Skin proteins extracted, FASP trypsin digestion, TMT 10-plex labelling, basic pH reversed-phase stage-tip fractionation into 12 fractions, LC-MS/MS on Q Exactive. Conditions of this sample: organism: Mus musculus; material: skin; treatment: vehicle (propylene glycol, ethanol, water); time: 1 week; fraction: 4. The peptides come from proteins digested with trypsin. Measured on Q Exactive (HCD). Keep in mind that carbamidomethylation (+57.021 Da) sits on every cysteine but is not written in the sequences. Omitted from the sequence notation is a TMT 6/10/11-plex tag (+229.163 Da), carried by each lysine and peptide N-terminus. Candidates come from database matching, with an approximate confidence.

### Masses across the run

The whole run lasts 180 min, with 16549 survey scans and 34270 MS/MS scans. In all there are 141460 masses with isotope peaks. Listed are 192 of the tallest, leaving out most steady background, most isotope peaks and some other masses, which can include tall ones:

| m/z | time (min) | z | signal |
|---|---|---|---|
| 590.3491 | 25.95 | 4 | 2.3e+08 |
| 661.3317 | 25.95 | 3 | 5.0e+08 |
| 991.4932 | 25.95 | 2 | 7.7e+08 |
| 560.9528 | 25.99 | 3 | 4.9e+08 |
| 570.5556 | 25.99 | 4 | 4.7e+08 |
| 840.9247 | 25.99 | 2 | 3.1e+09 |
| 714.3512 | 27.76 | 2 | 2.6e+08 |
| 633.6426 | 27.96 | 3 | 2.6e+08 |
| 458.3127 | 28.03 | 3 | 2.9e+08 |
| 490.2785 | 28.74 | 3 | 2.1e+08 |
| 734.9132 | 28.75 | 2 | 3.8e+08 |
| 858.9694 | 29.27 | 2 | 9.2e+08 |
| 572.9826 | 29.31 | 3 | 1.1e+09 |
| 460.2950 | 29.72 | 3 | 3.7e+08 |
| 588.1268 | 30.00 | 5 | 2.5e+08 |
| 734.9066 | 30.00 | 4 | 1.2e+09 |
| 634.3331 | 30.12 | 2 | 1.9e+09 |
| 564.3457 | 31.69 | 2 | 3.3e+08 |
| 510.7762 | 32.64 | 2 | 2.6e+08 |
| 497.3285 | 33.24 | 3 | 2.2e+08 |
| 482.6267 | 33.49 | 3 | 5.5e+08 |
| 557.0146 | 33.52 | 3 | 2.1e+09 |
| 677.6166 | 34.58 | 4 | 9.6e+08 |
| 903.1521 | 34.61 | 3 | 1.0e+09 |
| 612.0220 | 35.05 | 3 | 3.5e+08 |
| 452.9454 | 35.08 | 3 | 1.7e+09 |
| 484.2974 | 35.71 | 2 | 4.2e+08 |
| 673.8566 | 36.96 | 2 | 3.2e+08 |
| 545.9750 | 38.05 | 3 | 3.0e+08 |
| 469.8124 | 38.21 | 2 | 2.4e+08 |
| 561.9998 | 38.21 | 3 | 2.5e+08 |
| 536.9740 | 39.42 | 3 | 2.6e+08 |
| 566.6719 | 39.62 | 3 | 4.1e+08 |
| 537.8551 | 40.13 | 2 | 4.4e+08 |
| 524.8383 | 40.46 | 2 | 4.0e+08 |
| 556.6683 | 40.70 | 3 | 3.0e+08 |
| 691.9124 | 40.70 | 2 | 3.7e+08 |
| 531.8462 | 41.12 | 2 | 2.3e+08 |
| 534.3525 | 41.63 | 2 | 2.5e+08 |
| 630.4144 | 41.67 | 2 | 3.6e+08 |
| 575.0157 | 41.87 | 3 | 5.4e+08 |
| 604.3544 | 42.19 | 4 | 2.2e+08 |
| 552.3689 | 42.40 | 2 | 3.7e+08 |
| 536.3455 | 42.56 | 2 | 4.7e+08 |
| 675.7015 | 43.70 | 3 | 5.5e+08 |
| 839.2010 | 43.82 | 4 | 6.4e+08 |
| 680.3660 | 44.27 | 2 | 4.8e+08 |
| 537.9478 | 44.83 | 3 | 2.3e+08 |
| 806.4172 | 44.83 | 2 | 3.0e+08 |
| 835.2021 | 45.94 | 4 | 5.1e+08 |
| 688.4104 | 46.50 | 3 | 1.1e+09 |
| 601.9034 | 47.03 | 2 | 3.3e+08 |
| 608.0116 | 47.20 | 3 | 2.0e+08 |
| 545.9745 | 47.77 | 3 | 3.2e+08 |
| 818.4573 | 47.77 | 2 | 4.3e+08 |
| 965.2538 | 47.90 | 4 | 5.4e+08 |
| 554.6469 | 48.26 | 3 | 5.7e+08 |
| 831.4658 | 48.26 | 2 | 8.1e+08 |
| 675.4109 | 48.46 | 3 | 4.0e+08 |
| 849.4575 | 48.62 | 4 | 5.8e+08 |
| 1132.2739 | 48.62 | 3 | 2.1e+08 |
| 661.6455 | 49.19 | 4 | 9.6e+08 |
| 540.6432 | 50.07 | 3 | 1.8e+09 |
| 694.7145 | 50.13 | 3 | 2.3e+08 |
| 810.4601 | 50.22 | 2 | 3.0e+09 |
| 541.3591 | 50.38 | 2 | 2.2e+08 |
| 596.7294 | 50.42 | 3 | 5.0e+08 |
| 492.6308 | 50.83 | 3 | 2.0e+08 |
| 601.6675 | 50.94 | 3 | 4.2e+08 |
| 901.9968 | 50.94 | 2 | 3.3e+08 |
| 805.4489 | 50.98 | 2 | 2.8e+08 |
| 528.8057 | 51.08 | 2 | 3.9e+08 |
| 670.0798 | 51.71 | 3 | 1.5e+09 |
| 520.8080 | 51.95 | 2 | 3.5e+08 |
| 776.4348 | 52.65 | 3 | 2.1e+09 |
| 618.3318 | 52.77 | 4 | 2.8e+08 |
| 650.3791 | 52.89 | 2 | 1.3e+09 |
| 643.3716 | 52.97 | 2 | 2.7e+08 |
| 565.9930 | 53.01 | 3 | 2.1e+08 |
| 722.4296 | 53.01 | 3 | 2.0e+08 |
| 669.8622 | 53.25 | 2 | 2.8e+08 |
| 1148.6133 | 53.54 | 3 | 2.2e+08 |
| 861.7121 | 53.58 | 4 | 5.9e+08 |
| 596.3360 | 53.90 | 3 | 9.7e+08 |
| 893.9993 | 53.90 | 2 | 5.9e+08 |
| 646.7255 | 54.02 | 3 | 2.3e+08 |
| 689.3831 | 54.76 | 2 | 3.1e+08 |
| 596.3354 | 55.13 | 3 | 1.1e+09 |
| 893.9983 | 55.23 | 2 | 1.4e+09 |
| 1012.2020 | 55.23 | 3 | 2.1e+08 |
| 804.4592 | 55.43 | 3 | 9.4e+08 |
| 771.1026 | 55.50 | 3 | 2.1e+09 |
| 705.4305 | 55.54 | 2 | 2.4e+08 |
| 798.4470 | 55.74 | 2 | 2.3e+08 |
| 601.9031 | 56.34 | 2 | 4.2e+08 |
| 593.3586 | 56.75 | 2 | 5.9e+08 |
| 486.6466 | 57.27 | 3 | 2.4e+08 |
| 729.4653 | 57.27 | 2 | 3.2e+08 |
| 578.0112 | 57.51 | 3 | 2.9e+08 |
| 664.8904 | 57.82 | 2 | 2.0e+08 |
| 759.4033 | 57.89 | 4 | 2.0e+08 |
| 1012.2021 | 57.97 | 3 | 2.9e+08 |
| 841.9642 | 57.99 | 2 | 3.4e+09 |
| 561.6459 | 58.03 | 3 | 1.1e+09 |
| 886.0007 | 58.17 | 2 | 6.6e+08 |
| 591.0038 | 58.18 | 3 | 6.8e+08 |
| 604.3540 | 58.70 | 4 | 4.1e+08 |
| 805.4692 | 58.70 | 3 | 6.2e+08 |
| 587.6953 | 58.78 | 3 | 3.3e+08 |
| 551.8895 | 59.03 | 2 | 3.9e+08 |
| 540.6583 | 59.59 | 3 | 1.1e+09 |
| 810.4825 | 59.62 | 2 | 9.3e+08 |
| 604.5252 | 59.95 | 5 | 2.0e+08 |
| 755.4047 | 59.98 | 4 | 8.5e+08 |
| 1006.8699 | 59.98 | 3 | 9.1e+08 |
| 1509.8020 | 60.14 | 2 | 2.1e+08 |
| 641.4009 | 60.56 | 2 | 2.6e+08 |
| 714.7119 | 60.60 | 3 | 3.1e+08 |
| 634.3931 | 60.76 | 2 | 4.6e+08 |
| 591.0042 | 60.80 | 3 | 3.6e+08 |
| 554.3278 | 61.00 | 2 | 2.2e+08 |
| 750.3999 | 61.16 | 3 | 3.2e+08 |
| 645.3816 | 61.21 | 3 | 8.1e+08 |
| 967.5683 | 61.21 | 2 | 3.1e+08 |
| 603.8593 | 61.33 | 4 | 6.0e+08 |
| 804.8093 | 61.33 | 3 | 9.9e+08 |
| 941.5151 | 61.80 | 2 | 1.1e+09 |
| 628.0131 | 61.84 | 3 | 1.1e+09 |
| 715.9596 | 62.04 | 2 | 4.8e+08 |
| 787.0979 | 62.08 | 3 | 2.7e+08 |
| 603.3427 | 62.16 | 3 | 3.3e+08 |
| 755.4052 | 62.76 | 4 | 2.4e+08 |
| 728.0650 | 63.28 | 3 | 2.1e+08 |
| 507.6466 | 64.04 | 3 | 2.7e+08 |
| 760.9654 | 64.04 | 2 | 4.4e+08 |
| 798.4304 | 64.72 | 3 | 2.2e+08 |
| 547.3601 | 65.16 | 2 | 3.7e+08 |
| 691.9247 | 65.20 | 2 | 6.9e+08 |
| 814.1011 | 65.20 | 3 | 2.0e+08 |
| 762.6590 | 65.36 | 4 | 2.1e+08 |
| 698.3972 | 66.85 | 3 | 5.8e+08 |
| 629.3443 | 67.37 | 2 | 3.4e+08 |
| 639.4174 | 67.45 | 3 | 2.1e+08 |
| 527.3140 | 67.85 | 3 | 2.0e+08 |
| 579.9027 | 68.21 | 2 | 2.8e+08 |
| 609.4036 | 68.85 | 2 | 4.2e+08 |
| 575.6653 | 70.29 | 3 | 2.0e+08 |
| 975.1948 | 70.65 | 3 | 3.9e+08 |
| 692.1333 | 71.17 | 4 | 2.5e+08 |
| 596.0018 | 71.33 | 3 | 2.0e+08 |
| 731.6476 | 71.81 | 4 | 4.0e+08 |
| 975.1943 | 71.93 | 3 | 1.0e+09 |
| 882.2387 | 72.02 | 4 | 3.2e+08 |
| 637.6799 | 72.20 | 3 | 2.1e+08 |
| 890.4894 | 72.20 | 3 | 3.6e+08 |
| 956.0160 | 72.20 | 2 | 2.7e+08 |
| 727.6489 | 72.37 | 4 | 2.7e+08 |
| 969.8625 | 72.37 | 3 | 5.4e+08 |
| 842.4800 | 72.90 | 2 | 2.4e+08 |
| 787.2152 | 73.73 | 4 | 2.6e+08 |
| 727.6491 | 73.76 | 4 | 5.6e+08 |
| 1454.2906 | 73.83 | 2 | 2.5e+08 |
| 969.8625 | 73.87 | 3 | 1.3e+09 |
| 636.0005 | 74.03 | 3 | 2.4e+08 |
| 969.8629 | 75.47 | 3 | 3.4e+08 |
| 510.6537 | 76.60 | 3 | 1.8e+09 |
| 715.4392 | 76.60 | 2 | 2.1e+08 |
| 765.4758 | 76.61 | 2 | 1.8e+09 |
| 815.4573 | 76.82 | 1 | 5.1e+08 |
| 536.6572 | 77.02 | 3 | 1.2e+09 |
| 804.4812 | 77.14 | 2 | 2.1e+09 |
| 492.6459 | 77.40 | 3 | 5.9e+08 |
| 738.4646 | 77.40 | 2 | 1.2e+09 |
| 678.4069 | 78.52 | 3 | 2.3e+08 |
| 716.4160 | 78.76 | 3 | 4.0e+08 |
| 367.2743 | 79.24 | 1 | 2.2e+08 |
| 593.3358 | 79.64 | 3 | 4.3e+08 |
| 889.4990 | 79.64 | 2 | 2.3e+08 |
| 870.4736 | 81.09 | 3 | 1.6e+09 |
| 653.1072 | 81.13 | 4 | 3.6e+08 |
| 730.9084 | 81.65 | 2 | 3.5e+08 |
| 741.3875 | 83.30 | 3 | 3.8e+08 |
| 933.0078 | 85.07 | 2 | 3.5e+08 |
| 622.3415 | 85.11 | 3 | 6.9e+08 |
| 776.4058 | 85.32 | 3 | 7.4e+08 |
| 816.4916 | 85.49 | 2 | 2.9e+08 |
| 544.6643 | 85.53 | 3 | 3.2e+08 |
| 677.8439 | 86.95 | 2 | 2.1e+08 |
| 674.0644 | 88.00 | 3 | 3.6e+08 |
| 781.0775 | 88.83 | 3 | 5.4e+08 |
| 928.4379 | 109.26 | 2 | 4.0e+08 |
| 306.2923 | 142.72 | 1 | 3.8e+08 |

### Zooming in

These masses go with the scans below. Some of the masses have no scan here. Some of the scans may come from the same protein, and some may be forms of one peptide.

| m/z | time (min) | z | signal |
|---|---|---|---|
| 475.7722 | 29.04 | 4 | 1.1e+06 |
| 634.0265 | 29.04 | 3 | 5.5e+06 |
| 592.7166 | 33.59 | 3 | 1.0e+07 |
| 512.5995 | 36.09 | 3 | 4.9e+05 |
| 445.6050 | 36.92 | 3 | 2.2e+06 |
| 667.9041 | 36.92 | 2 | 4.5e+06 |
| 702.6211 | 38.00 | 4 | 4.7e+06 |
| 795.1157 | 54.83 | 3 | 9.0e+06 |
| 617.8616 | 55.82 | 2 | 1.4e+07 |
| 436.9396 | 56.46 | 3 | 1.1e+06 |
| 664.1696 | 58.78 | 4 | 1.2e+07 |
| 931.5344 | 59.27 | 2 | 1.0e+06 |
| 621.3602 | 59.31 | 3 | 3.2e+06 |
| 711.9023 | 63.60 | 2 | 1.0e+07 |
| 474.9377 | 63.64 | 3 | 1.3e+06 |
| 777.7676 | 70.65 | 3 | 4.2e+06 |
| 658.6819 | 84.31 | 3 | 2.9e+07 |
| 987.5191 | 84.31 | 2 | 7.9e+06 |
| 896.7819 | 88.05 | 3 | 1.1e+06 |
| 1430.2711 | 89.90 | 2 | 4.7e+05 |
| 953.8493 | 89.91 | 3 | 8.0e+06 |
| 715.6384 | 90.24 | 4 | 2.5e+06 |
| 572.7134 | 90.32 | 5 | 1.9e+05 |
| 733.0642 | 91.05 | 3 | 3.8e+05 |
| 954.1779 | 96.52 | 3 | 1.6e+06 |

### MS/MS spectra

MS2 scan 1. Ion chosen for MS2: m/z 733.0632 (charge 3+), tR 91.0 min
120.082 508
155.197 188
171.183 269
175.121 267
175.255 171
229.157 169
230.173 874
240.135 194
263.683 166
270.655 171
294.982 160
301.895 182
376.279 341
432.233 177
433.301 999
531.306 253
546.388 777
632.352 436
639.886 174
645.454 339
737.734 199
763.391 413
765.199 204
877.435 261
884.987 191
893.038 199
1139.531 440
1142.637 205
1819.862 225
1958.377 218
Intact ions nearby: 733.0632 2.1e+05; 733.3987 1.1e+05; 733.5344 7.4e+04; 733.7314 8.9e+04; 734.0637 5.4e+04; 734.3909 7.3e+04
Interpreted peaks: y1 = 376.279 | y2 = 433.301 | y3 = 546.388 | y4 = 645.454 | b2 = 432.233 | b3 = 531.306 | b4 = 632.352 | b5 = 763.391 | b6 = 877.435 | b8 = 1139.531 | imm(F) = 120.082 | cleaved tag = 230.173
Leading candidate: SDVTMNFDVENAVLGK
Confidence: almost certain

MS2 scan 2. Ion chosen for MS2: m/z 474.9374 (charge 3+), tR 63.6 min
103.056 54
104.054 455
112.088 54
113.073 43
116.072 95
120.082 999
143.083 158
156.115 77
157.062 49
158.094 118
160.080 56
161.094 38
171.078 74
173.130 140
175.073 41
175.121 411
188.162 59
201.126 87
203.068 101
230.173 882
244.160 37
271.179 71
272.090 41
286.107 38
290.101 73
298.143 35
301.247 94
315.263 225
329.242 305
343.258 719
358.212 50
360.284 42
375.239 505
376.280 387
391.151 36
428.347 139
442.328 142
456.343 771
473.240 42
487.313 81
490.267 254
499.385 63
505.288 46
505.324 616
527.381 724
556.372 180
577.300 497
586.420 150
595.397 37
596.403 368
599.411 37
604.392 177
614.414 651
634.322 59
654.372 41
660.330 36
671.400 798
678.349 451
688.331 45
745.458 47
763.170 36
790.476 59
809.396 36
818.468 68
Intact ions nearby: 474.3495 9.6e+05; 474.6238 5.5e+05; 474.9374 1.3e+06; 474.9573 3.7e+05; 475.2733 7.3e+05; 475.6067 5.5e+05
Interpreted peaks: y1 = 175.121 | y3 = 375.239 | y4 = 490.267 | y5 = 577.300 | y6 = 678.349 | y7 = 809.396 | b1 = 343.258 | b2 = 456.343 | b3 = 527.381 | b4 = 614.414 | b5 = 745.458 | y1-17 = 158.094 | y2-17 = 271.179 | y3-17 = 358.212 | y4-17 = 473.240 | b4-18 = 596.403 | a1 = 315.263 | a2 = 428.347 | a3 = 499.385 | a4 = 586.420 | SL-28 internal = 173.130 | SD-28 internal = 175.073 | SL internal = 201.126 | SD internal = 203.068 | SDS-18 internal = 272.090 | SDS internal = 290.101 | TSDS internal = 391.151 | imm(M) = 104.054 | imm(R-17) = 112.088 | cleaved tag = 230.173
Leading candidate: LIASMTSDSLR
Confidence: almost certain
Probably mixed in: VINDFVEK [z=3] - y1 = 376.280 | b2 = 442.328 | y2 = 505.324 | b3 = 556.372 | y3 = 604.392 | b4 = 671.400 | b5 = 818.468

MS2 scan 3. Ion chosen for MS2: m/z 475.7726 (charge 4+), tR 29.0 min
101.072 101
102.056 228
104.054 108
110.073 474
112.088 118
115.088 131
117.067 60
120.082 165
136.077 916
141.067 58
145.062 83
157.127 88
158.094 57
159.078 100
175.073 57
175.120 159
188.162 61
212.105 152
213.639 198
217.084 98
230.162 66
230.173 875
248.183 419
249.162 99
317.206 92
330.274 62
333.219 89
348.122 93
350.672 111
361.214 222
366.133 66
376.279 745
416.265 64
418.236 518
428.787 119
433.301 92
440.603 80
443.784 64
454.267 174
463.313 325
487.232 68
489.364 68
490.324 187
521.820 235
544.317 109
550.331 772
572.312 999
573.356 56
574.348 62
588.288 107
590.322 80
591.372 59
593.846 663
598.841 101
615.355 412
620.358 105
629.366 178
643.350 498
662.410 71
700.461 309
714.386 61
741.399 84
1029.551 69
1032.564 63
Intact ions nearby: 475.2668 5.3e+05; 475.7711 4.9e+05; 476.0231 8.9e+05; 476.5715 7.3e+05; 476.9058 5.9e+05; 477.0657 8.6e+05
Interpreted peaks: y1 = 376.279 | y2 = 489.364 | y4 = 700.461 | y5^2+ = 428.787 | y7^2+ = 521.820 | y8^2+ = 550.331 | y9^2+ = 593.846 | y10^2+ = 629.366 | b1 = 361.214 | b2 = 418.236 | b4 = 572.312 | b5 = 643.350 | b6 = 714.386 | y10-18^2+ = 620.358 | a1 = 333.219 | a4 = 544.317 | a5 = 615.355 | SG-28 internal = 117.067 | AS-18 internal = 141.067 | SG internal = 145.062 | AS internal = 159.078 | PN internal = 212.105 | imm(E) = 102.056 | imm(M) = 104.054 | imm(R-17) = 112.088 | cleaved tag = 230.173
Leading candidate: MGPGAASGGERPNLK
Confidence: almost certain

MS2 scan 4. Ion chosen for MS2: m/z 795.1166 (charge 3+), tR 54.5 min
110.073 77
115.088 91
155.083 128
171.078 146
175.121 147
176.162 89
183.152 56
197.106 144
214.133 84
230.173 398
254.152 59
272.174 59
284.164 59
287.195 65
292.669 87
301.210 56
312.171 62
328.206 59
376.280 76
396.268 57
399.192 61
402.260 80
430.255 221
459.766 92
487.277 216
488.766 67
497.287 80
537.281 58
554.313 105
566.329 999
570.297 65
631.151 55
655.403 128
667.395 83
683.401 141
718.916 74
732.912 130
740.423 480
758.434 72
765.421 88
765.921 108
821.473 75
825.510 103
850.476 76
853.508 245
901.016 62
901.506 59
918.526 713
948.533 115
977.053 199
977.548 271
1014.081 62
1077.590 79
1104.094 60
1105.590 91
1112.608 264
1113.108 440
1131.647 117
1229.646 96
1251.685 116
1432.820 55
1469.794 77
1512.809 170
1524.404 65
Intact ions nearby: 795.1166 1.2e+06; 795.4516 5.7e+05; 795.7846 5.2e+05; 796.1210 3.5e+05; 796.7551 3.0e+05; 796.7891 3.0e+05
Interpreted peaks: y1 = 175.121 | y12^2+ = 765.921 | b2 = 487.277 | b4 = 740.423 | b5 = 853.508 | b10^2+ = 732.912 | b14^2+ = 977.053 | y7-18 = 901.506 | y12-18 = 1512.809 | b3-18 = 566.329 | cleaved tag = 230.173 | b14^2+ isotope = 977.548
Leading candidate: QEPRLCLIQPFIDLQQR
Confidence: less likely

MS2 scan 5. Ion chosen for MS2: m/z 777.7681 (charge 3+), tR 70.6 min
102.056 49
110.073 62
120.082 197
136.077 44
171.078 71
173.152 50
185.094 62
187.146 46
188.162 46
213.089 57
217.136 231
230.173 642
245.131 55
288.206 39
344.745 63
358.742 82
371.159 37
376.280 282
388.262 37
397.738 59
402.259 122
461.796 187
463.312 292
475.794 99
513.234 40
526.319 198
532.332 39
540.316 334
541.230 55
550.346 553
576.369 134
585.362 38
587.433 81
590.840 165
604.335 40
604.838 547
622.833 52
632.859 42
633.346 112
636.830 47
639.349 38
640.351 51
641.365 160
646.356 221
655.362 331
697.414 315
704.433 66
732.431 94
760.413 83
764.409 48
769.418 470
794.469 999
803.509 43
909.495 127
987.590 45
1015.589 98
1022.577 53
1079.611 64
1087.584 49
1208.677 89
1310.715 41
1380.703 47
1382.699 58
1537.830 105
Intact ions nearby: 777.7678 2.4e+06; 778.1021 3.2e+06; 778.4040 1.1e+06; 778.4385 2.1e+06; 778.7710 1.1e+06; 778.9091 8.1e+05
Interpreted peaks: y1 = 376.280 | y2 = 463.312 | y3 = 550.346 | y4 = 697.414 | y5 = 794.469 | y5^2+ = 397.738 | y6 = 909.495 | y7 = 1022.577 | b1 = 587.433 | b2^2+ = 358.742 | b3 = 803.509 | b3^2+ = 402.259 | b4^2+ = 475.794 | b5^2+ = 540.316 | b6 = 1208.677 | b6^2+ = 604.838 | b7^2+ = 655.362 | b9 = 1537.830 | b9^2+ = 769.418 | y3-18 = 532.332 | b7-18^2+ = 646.356 | b9-18^2+ = 760.413 | DP-28 internal = 185.094 | DP internal = 213.089 | PF-28 internal = 217.136 | PF internal = 245.131 | imm(E) = 102.056 | imm(F) = 120.082 | cleaved tag = 230.173
Leading candidate: KESFEETLDPFSSK
Confidence: almost certain

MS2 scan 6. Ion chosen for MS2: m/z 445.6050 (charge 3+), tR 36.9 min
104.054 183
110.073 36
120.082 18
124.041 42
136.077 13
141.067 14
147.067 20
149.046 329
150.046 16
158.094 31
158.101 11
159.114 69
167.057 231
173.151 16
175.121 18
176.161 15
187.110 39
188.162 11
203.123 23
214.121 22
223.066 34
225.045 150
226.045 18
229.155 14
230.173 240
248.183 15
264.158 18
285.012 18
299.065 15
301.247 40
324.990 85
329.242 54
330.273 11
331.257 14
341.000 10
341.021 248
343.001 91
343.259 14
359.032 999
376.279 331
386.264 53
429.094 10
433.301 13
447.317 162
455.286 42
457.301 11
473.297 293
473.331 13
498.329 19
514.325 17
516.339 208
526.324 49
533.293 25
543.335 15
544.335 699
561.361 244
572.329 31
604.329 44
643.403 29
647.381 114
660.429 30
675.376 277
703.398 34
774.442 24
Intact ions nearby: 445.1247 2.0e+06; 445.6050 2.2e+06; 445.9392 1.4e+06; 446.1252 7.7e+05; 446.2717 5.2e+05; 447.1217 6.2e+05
Interpreted peaks: y1 = 376.279 | y2 = 447.317 | y3 = 561.361 | y4 = 660.429 | b1 = 329.242 | b2 = 386.264 | b3 = 473.297 | b4 = 544.335 | b5 = 675.376 | b6 = 774.442 | y4-17 = 643.403 | b3-18 = 455.286 | b4-18 = 526.324 | a1 = 301.247 | a4 = 516.339 | a5 = 647.381 | VN internal = 214.121 | imm(M) = 104.054 | cleaved tag = 230.173
Leading candidate: VGSAMVNAK
Confidence: almost certain

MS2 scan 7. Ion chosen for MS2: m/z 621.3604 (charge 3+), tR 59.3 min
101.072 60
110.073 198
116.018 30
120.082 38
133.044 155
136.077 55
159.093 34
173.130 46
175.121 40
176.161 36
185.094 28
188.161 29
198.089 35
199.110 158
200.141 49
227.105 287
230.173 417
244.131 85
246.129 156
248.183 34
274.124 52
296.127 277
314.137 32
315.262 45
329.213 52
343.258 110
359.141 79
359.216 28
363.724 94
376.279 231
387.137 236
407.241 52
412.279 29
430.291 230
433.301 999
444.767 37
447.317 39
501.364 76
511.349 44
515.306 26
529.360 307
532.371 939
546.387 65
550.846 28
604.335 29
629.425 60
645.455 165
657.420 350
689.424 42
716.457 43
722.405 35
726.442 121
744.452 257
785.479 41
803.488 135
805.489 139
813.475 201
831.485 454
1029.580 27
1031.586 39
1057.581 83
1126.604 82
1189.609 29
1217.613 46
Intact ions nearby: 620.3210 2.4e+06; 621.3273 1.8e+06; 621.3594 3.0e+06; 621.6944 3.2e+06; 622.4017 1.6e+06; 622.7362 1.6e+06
Interpreted peaks: y1 = 376.279 | y2 = 433.301 | y3 = 532.371 | y4 = 645.455 | y5 = 805.489 | y7 = 1031.586 | b1 = 343.258 | b2 = 430.291 | b3 = 529.360 | b4 = 657.420 | b5 = 744.452 | b6 = 831.485 | b8 = 1057.581 | b9 = 1217.613 | b2-18 = 412.279 | b3-18 = 511.349 | b5-18 = 726.442 | b6-18 = 813.475 | a1 = 315.262 | a3 = 501.364 | a4 = 629.425 | a5 = 716.457 | a6 = 803.488 | SP internal = 185.094 | PE-28 internal = 199.110 | PE internal = 227.105 | CI-28 internal = 246.129 | CI internal = 274.124 | SPE-18 internal = 296.127 | SPE internal = 314.137 | PEC internal = 387.137 | imm(Q) = 101.072 | imm(C(cam)) = 133.044 | cleaved tag = 230.173
Leading candidate: LSVQSSPECIVGK
Confidence: almost certain

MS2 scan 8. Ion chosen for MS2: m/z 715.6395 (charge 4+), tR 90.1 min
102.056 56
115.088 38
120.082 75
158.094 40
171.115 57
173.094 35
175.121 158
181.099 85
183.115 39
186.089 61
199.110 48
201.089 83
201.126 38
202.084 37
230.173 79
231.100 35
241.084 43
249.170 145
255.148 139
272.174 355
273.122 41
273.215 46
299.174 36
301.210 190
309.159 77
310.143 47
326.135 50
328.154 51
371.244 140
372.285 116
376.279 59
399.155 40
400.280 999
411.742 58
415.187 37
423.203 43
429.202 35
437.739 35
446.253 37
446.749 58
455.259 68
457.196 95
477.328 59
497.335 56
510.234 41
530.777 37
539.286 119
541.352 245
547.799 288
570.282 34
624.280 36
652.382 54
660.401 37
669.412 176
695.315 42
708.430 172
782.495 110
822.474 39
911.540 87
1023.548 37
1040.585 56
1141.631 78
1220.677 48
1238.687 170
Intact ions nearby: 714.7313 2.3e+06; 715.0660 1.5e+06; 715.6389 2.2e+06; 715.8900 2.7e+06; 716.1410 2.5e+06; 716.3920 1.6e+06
Interpreted peaks: y1 = 175.121 | y2 = 272.174 | y3 = 371.244 | y5 = 541.352 | y6 = 669.412 | y7 = 782.495 | y8 = 911.540 | y9 = 1040.585 | y10 = 1141.631 | y11 = 1238.687 | b1 = 301.210 | b2 = 400.280 | b3 = 497.335 | b5 = 708.430 | b6 = 822.474 | b8 = 1023.548 | y1-17 = 158.094 | y2-17 = 255.148 | y6-17 = 652.382 | y11-18 = 1220.677 | a1 = 273.215 | a2 = 372.285 | GL internal = 171.115 | AE-28 internal = 173.094 | PT-18 internal = 181.099 | NA internal = 186.089 | PT internal = 199.110 | AE internal = 201.089 | NS internal = 202.084 | TE internal = 231.100 | SNA internal = 273.122 | LQG internal = 299.174 | PPN internal = 309.159 | PTE-18 internal = 310.143 | PTE internal = 328.154 | AEVD internal = 415.187 | PPNN internal = 423.203 | PTEE internal = 457.196 | PPNNS internal = 510.234 | PTEEL internal = 570.282 | PPNNSN internal = 624.280 | imm(E) = 102.056 | cleaved tag = 230.173
Leading candidate: AVPPNNSNAAEVDLPTEELQGLVPR
Confidence: almost certain

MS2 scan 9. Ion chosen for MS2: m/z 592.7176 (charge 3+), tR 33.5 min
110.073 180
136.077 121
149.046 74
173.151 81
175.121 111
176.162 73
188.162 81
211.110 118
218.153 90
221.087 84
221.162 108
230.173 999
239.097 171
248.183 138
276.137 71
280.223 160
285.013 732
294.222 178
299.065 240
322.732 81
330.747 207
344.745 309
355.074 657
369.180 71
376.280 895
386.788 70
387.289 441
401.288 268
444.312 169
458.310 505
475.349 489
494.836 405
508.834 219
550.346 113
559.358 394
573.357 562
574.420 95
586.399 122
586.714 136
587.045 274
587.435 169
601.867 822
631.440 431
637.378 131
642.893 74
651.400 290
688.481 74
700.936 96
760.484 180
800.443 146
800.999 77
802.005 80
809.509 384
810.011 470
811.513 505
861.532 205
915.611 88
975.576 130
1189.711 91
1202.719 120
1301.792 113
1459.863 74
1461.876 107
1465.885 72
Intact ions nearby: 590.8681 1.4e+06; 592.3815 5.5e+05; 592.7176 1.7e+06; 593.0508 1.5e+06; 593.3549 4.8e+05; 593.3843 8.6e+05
Interpreted peaks: y1 = 376.280 | y2 = 475.349 | y3 = 574.420 | y4 = 631.440 | y5 = 760.484 | y6 = 861.532 | y7 = 975.576 | y9 = 1189.711 | b1 = 587.435 | b1^2+ = 294.222 | b2 = 688.481 | b2^2+ = 344.745 | b3^2+ = 401.288 | b4 = 915.611 | b4^2+ = 458.310 | b5^2+ = 508.834 | b6^2+ = 573.357 | b7 = 1202.719 | b7^2+ = 601.867 | b8 = 1301.792 | b8^2+ = 651.400 | b9^2+ = 700.936 | b8-17^2+ = 642.893 | prec-18^3+ = 586.714 | prec-17^3+ = 587.045 | cleaved tag = 230.173
Leading candidate: KTLNTEGVVK
Confidence: almost certain

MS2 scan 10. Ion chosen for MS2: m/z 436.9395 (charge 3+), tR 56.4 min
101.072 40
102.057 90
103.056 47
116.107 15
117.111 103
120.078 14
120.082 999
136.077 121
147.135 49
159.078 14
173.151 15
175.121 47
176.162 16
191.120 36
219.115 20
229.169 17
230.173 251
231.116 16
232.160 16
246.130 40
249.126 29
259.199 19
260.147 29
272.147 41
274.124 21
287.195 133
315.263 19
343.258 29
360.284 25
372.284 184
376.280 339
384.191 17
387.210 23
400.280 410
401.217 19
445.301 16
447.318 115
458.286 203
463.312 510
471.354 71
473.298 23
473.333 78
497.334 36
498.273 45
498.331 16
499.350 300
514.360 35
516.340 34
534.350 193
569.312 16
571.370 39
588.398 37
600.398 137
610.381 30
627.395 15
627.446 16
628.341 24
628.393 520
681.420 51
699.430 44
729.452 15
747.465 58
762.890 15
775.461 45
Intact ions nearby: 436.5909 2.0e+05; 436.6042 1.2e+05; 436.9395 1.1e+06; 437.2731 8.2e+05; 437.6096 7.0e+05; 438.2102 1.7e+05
Interpreted peaks: y1 = 376.280 | y3 = 534.350 | y4 = 681.420 | b1 = 343.258 | b2 = 458.286 | b3 = 571.370 | b4 = 628.393 | b5 = 775.461 | y3-18 = 516.340 | b4-18 = 610.381 | a1 = 315.263 | a4 = 600.398 | a5 = 747.465 | GT internal = 159.078 | imm(F) = 120.082 | cleaved tag = 230.173
Leading candidate: IDLGFGTK
Confidence: highly likely
Also possible: GIVEFASK, less likely
Another sequence also explains some of the peaks.

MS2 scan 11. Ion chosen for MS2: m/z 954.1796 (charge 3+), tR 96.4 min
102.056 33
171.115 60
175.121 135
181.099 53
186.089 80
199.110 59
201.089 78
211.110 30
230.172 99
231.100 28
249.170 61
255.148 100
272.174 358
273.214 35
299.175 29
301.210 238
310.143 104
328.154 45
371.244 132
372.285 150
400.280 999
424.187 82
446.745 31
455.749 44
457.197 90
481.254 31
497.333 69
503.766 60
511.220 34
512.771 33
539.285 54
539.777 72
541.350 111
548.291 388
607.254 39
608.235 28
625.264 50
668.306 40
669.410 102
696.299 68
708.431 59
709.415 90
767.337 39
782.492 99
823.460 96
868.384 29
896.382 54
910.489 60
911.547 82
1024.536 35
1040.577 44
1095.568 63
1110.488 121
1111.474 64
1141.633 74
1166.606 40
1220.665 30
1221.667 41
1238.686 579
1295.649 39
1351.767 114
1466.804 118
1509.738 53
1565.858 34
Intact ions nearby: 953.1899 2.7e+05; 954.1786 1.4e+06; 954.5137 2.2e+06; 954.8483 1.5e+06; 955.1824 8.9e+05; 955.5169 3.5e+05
Compared with scan 8, this peptide measures about 0.99 Da heavier. Shared peaks include that scan's y3, y5, y6, y7, y8, y9, y10 and y11. Moved by the same mass: that scan's b5 to 709.415, b6 to 823.460, b8 to 1024.536.
Interpreted peaks: y1 = 175.121 | y2 = 272.174 | y3 = 371.244 | y5 = 541.350 | y6 = 669.410 | y7 = 782.492 | y8 = 911.547 | y9 = 1040.577 | y10 = 1141.633 | y11 = 1238.686 | y12 = 1351.767 | y13 = 1466.804 | y14 = 1565.858 | b1 = 301.210 | b2 = 400.280 | b3 = 497.333 | b5 = 709.415 | b6 = 823.460 | b7 = 910.489 | b8 = 1024.536 | b9 = 1095.568 | b10 = 1166.606 | b11 = 1295.649 | b13 = 1509.738 | y2-17 = 255.148 | y11-18 = 1220.665 | y11-17 = 1221.667 | a1 = 273.214 | a2 = 372.285 | GL internal = 171.115 | PT-18 internal = 181.099 | NA internal = 186.089 | PT internal = 199.110 | AE internal = 201.089 | TE internal = 231.100 | LQG internal = 299.175 | PPN[+0.9840] internal = 310.143 | PTE internal = 328.154 | PPN[+0.9840]N internal = 424.187 | PTEE internal = 457.197 | PPN[+0.9840]NS internal = 511.220 | PPN[+0.9840]NSN internal = 625.264 | imm(E) = 102.056 | cleaved tag = 230.172
Leading candidate: AVPPN[+0.9840]NSNAAEVDLPTEELQGLVPR
Confidence: about even
Also possible: AVPPNN[+0.9840]SNAAEVDLPTEELQGLVPR, about even
Localization is not certain.

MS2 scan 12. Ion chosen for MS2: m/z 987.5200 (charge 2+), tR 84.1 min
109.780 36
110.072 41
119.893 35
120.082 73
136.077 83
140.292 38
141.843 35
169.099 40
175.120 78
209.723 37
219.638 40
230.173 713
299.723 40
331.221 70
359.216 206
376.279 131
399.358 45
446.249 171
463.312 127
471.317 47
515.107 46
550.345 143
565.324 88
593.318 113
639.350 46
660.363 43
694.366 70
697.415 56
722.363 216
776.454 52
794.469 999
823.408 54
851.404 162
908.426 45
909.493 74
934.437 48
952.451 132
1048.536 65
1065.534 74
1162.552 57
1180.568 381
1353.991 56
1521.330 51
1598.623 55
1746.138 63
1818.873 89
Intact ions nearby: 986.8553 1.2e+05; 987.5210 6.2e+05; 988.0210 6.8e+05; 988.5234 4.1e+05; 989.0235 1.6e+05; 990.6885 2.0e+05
Compared with scan 5, the neutral mass is about 357.26 Da lighter. Shared peaks include that scan's y1, y2, y3, y4, y5 and y6. Moved by the same mass: scan 5's b3 to 446.249 (b2 here), b6 to 851.404 (b5 here), b9 to 1180.568 (b8 here).
Interpreted peaks: y1 = 376.279 | y2 = 463.312 | y3 = 550.345 | y4 = 697.415 | y5 = 794.469 | y6 = 909.493 | b1 = 359.216 | b2 = 446.249 | b3 = 593.318 | b4 = 722.363 | b5 = 851.404 | b6 = 952.451 | b7 = 1065.534 | b8 = 1180.568 | y5-18 = 776.454 | b6-18 = 934.437 | b8-18 = 1162.552 | a1 = 331.221 | a3 = 565.324 | a4 = 694.366 | a5 = 823.408 | imm(F) = 120.082 | cleaved tag = 230.173
Leading candidate: ESFEETLDPFSSK
Confidence: almost certain

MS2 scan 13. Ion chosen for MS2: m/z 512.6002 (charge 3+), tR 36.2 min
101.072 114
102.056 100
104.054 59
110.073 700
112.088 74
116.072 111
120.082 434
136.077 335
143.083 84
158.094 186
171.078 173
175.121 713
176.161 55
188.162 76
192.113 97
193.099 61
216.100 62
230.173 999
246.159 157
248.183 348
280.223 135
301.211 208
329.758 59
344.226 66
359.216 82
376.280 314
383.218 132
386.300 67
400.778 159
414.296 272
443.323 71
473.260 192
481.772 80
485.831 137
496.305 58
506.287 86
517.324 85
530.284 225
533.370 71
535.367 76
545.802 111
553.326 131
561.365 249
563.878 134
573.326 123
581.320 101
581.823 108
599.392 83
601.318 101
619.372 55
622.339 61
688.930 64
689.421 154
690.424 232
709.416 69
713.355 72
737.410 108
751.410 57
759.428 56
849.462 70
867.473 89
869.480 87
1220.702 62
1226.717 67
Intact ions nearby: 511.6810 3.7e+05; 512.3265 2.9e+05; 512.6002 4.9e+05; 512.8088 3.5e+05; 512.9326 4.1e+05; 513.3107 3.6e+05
Interpreted peaks: y1 = 175.121 | y2 = 246.159 | y3 = 383.218 | y3^2+ = 192.113 | y4 = 496.305 | y5 = 553.326 | y6 = 713.355 | b1 = 301.211 | b2 = 414.296 | b3 = 561.365 | y1-17 = 158.094 | b5-64 = 759.428 | a2 = 386.300 | a3 = 533.370 | imm(M) = 104.054 | imm(H) = 110.073 | imm(R-17) = 112.088 | imm(F) = 120.082 | cleaved tag = 230.173
Leading candidate: AIFM[+15.9949]DCGIHAR
Confidence: almost certain

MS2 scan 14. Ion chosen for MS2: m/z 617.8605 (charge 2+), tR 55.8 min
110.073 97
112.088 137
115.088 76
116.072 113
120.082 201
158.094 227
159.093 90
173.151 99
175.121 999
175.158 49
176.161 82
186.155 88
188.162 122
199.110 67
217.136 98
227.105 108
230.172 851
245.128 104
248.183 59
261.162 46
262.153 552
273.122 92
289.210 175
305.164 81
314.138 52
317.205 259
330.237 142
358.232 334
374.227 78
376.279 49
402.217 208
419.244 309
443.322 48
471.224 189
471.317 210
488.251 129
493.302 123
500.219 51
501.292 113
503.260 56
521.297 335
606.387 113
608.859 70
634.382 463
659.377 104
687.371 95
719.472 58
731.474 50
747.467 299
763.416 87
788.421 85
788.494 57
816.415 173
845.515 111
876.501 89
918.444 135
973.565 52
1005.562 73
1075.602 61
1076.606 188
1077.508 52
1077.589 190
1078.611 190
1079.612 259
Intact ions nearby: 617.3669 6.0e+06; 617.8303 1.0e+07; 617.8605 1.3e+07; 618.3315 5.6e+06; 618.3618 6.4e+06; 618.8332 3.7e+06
Interpreted peaks: y1 = 175.121 | y2 = 262.153 | y4 = 488.251 | b1 = 317.205 | b2 = 374.227 | b3 = 521.297 | b4 = 634.382 | b5 = 747.467 | b7 = 973.565 | y1-17 = 158.094 | y2-17 = 245.128 | y4-17 = 471.224 | a1 = 289.210 | a3 = 493.302 | a4 = 606.387 | a5 = 719.472 | prec-18^2+ = 608.859 | PE-28 internal = 199.110 | PE internal = 227.105 | FL internal = 261.162 | PES internal = 314.138 | imm(R-17) = 112.088 | imm(F) = 120.082 | cleaved tag = 230.172
Leading candidate: SGFLLPESR
Confidence: almost certain
Probably mixed in: SPSWEPFR [z=2] - y3 = 419.244 | b3 = 501.292 | b4 = 687.371 | b5 = 816.415

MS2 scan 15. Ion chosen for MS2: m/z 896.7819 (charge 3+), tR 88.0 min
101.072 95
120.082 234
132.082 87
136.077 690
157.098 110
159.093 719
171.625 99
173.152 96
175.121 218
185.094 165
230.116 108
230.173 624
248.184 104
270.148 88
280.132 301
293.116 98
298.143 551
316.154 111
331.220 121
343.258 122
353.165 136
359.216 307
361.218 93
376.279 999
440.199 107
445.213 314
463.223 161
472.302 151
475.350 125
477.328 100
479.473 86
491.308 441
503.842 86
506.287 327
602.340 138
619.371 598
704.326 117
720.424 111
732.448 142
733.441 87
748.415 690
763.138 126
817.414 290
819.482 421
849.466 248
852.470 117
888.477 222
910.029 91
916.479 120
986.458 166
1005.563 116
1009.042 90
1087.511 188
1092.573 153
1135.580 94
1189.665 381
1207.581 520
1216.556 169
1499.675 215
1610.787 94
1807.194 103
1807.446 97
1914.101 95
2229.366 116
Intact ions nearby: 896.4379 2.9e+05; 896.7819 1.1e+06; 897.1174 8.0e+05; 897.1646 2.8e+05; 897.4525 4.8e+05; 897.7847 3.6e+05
Interpreted peaks: y1 = 376.279 | y2 = 491.308 | y4 = 732.448 | y5 = 819.482 | y6 = 1005.563 | y8 = 1189.665 | b1 = 359.216 | b2 = 506.287 | b3 = 619.371 | b4 = 748.415 | b5 = 849.466 | b8 = 1207.581 | b10 = 1499.675 | y3-17 = 602.340 | a1 = 331.220 | a4 = 720.424 | PS-28 internal = 157.098 | PS internal = 185.094 | TQ internal = 230.116 | YE internal = 293.116 | imm(Q) = 101.072 | imm(F) = 120.082 | imm(Y) = 136.077 | imm(W) = 159.093 | cleaved tag = 230.173
Leading candidate: EFLETQDDYEPSWSLQDK
Confidence: almost certain

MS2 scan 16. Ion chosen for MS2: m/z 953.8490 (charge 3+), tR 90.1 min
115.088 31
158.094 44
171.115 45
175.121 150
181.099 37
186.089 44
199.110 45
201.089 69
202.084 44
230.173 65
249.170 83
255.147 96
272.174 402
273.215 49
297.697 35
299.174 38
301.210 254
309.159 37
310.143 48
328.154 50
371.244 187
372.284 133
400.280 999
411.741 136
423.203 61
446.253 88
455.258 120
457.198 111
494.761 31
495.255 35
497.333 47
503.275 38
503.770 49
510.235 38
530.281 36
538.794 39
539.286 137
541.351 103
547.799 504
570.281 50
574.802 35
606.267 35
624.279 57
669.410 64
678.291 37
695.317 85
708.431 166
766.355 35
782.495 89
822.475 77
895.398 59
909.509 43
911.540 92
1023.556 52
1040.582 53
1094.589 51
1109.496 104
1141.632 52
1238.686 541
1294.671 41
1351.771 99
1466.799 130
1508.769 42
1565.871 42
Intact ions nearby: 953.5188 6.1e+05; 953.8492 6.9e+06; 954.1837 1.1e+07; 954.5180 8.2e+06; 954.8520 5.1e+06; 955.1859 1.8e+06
Same neutral mass as scan 8, in a different charge state and at about the same time. The peaks in common include scan 8's y3, y5, y6, y7, y8, y9, y10 and y11.
Interpreted peaks: y1 = 175.121 | y2 = 272.174 | y3 = 371.244 | y5 = 541.351 | y6 = 669.410 | y7 = 782.495 | y8 = 911.540 | y9 = 1040.582 | y10 = 1141.632 | y11 = 1238.686 | y12 = 1351.771 | y13 = 1466.799 | y14 = 1565.871 | b1 = 301.210 | b2 = 400.280 | b3 = 497.333 | b5 = 708.431 | b6 = 822.475 | b7 = 909.509 | b8 = 1023.556 | b9 = 1094.589 | b11 = 1294.671 | b13 = 1508.769 | y1-17 = 158.094 | y2-17 = 255.147 | a1 = 273.215 | a2 = 372.284 | GL internal = 171.115 | PT-18 internal = 181.099 | NA internal = 186.089 | PT internal = 199.110 | AE internal = 201.089 | NS internal = 202.084 | LQG internal = 299.174 | PPN internal = 309.159 | PTE-18 internal = 310.143 | PTE internal = 328.154 | PPNN internal = 423.203 | PTEE internal = 457.198 | PPNNS internal = 510.235 | PTEEL internal = 570.281 | PPNNSN internal = 624.279 | cleaved tag = 230.173
Leading candidate: AVPPNNSNAAEVDLPTEELQGLVPR
Confidence: almost certain

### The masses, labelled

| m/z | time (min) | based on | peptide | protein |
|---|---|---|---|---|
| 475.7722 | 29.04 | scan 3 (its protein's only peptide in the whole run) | MGPGAASGGERPNLK | Rab1b (rests on one peptide) |
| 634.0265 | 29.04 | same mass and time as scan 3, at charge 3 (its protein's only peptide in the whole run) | MGPGAASGGERPNLK | Rab1b (rests on one peptide) |
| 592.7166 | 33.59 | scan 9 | KTLNTEGVVK | F13a1 |
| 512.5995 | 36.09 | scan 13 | AIFM[+15.9949]DCGIHAR | Cpa3 |
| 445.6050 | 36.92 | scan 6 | VGSAMVNAK | F13a1 |
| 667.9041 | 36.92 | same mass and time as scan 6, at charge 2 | VGSAMVNAK | F13a1 |
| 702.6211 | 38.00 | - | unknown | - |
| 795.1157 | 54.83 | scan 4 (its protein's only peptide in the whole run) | QEPRLCLIQPFIDLQQR (only a guess) | Mocos, if the peptide is right (rests on one peptide) |
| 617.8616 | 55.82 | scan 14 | SGFLLPESR | Cpa3 |
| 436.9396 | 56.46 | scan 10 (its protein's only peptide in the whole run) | IDLGFGTK | Cip2a (rests on one peptide) |
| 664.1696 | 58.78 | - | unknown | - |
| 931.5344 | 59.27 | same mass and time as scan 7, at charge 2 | LSVQSSPECIVGK | F13a1 |
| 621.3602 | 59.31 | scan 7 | LSVQSSPECIVGK | F13a1 |
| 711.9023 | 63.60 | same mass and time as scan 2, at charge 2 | LIASMTSDSLR | F13a1 |
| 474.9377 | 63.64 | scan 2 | LIASMTSDSLR | F13a1 |
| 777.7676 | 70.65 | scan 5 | KESFEETLDPFSSK | F13a1 |
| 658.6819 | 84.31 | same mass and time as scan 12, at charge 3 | ESFEETLDPFSSK | F13a1 |
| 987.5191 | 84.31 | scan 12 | ESFEETLDPFSSK | F13a1 |
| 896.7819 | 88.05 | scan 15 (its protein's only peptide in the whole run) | EFLETQDDYEPSWSLQDK | Arfgap1 (rests on one peptide) |
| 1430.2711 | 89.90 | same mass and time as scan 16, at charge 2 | AVPPNNSNAAEVDLPTEELQGLVPR | F13a1 |
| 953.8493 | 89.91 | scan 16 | AVPPNNSNAAEVDLPTEELQGLVPR | F13a1 |
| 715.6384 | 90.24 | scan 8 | AVPPNNSNAAEVDLPTEELQGLVPR | F13a1 |
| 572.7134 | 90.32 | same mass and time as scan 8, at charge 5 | AVPPNNSNAAEVDLPTEELQGLVPR | F13a1 |
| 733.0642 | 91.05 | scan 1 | SDVTMNFDVENAVLGK | F13a1 |
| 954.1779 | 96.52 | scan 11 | AVPPN[+0.9840]NSNAAEVDLPTEELQGLVPR (site uncertain) | F13a1 |

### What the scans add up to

- Scans 1, 2, 5, 6, 7, 8, 9, 11, 12 and 16: 8 peptides of Coagulation factor XIII A chain (F13a1, Q8BH61, Mus musculus). These scans cover residues 14-38, 145-157, 262-270, 505-514, 517-532, 571-584 and 706-716 of its 732 residues.
- Scans 13 and 14: 2 peptides of Mast cell carboxypeptidase A (Cpa3, P15089, Mus musculus). These scans cover residues 168-178 and 385-393 of its 417 residues.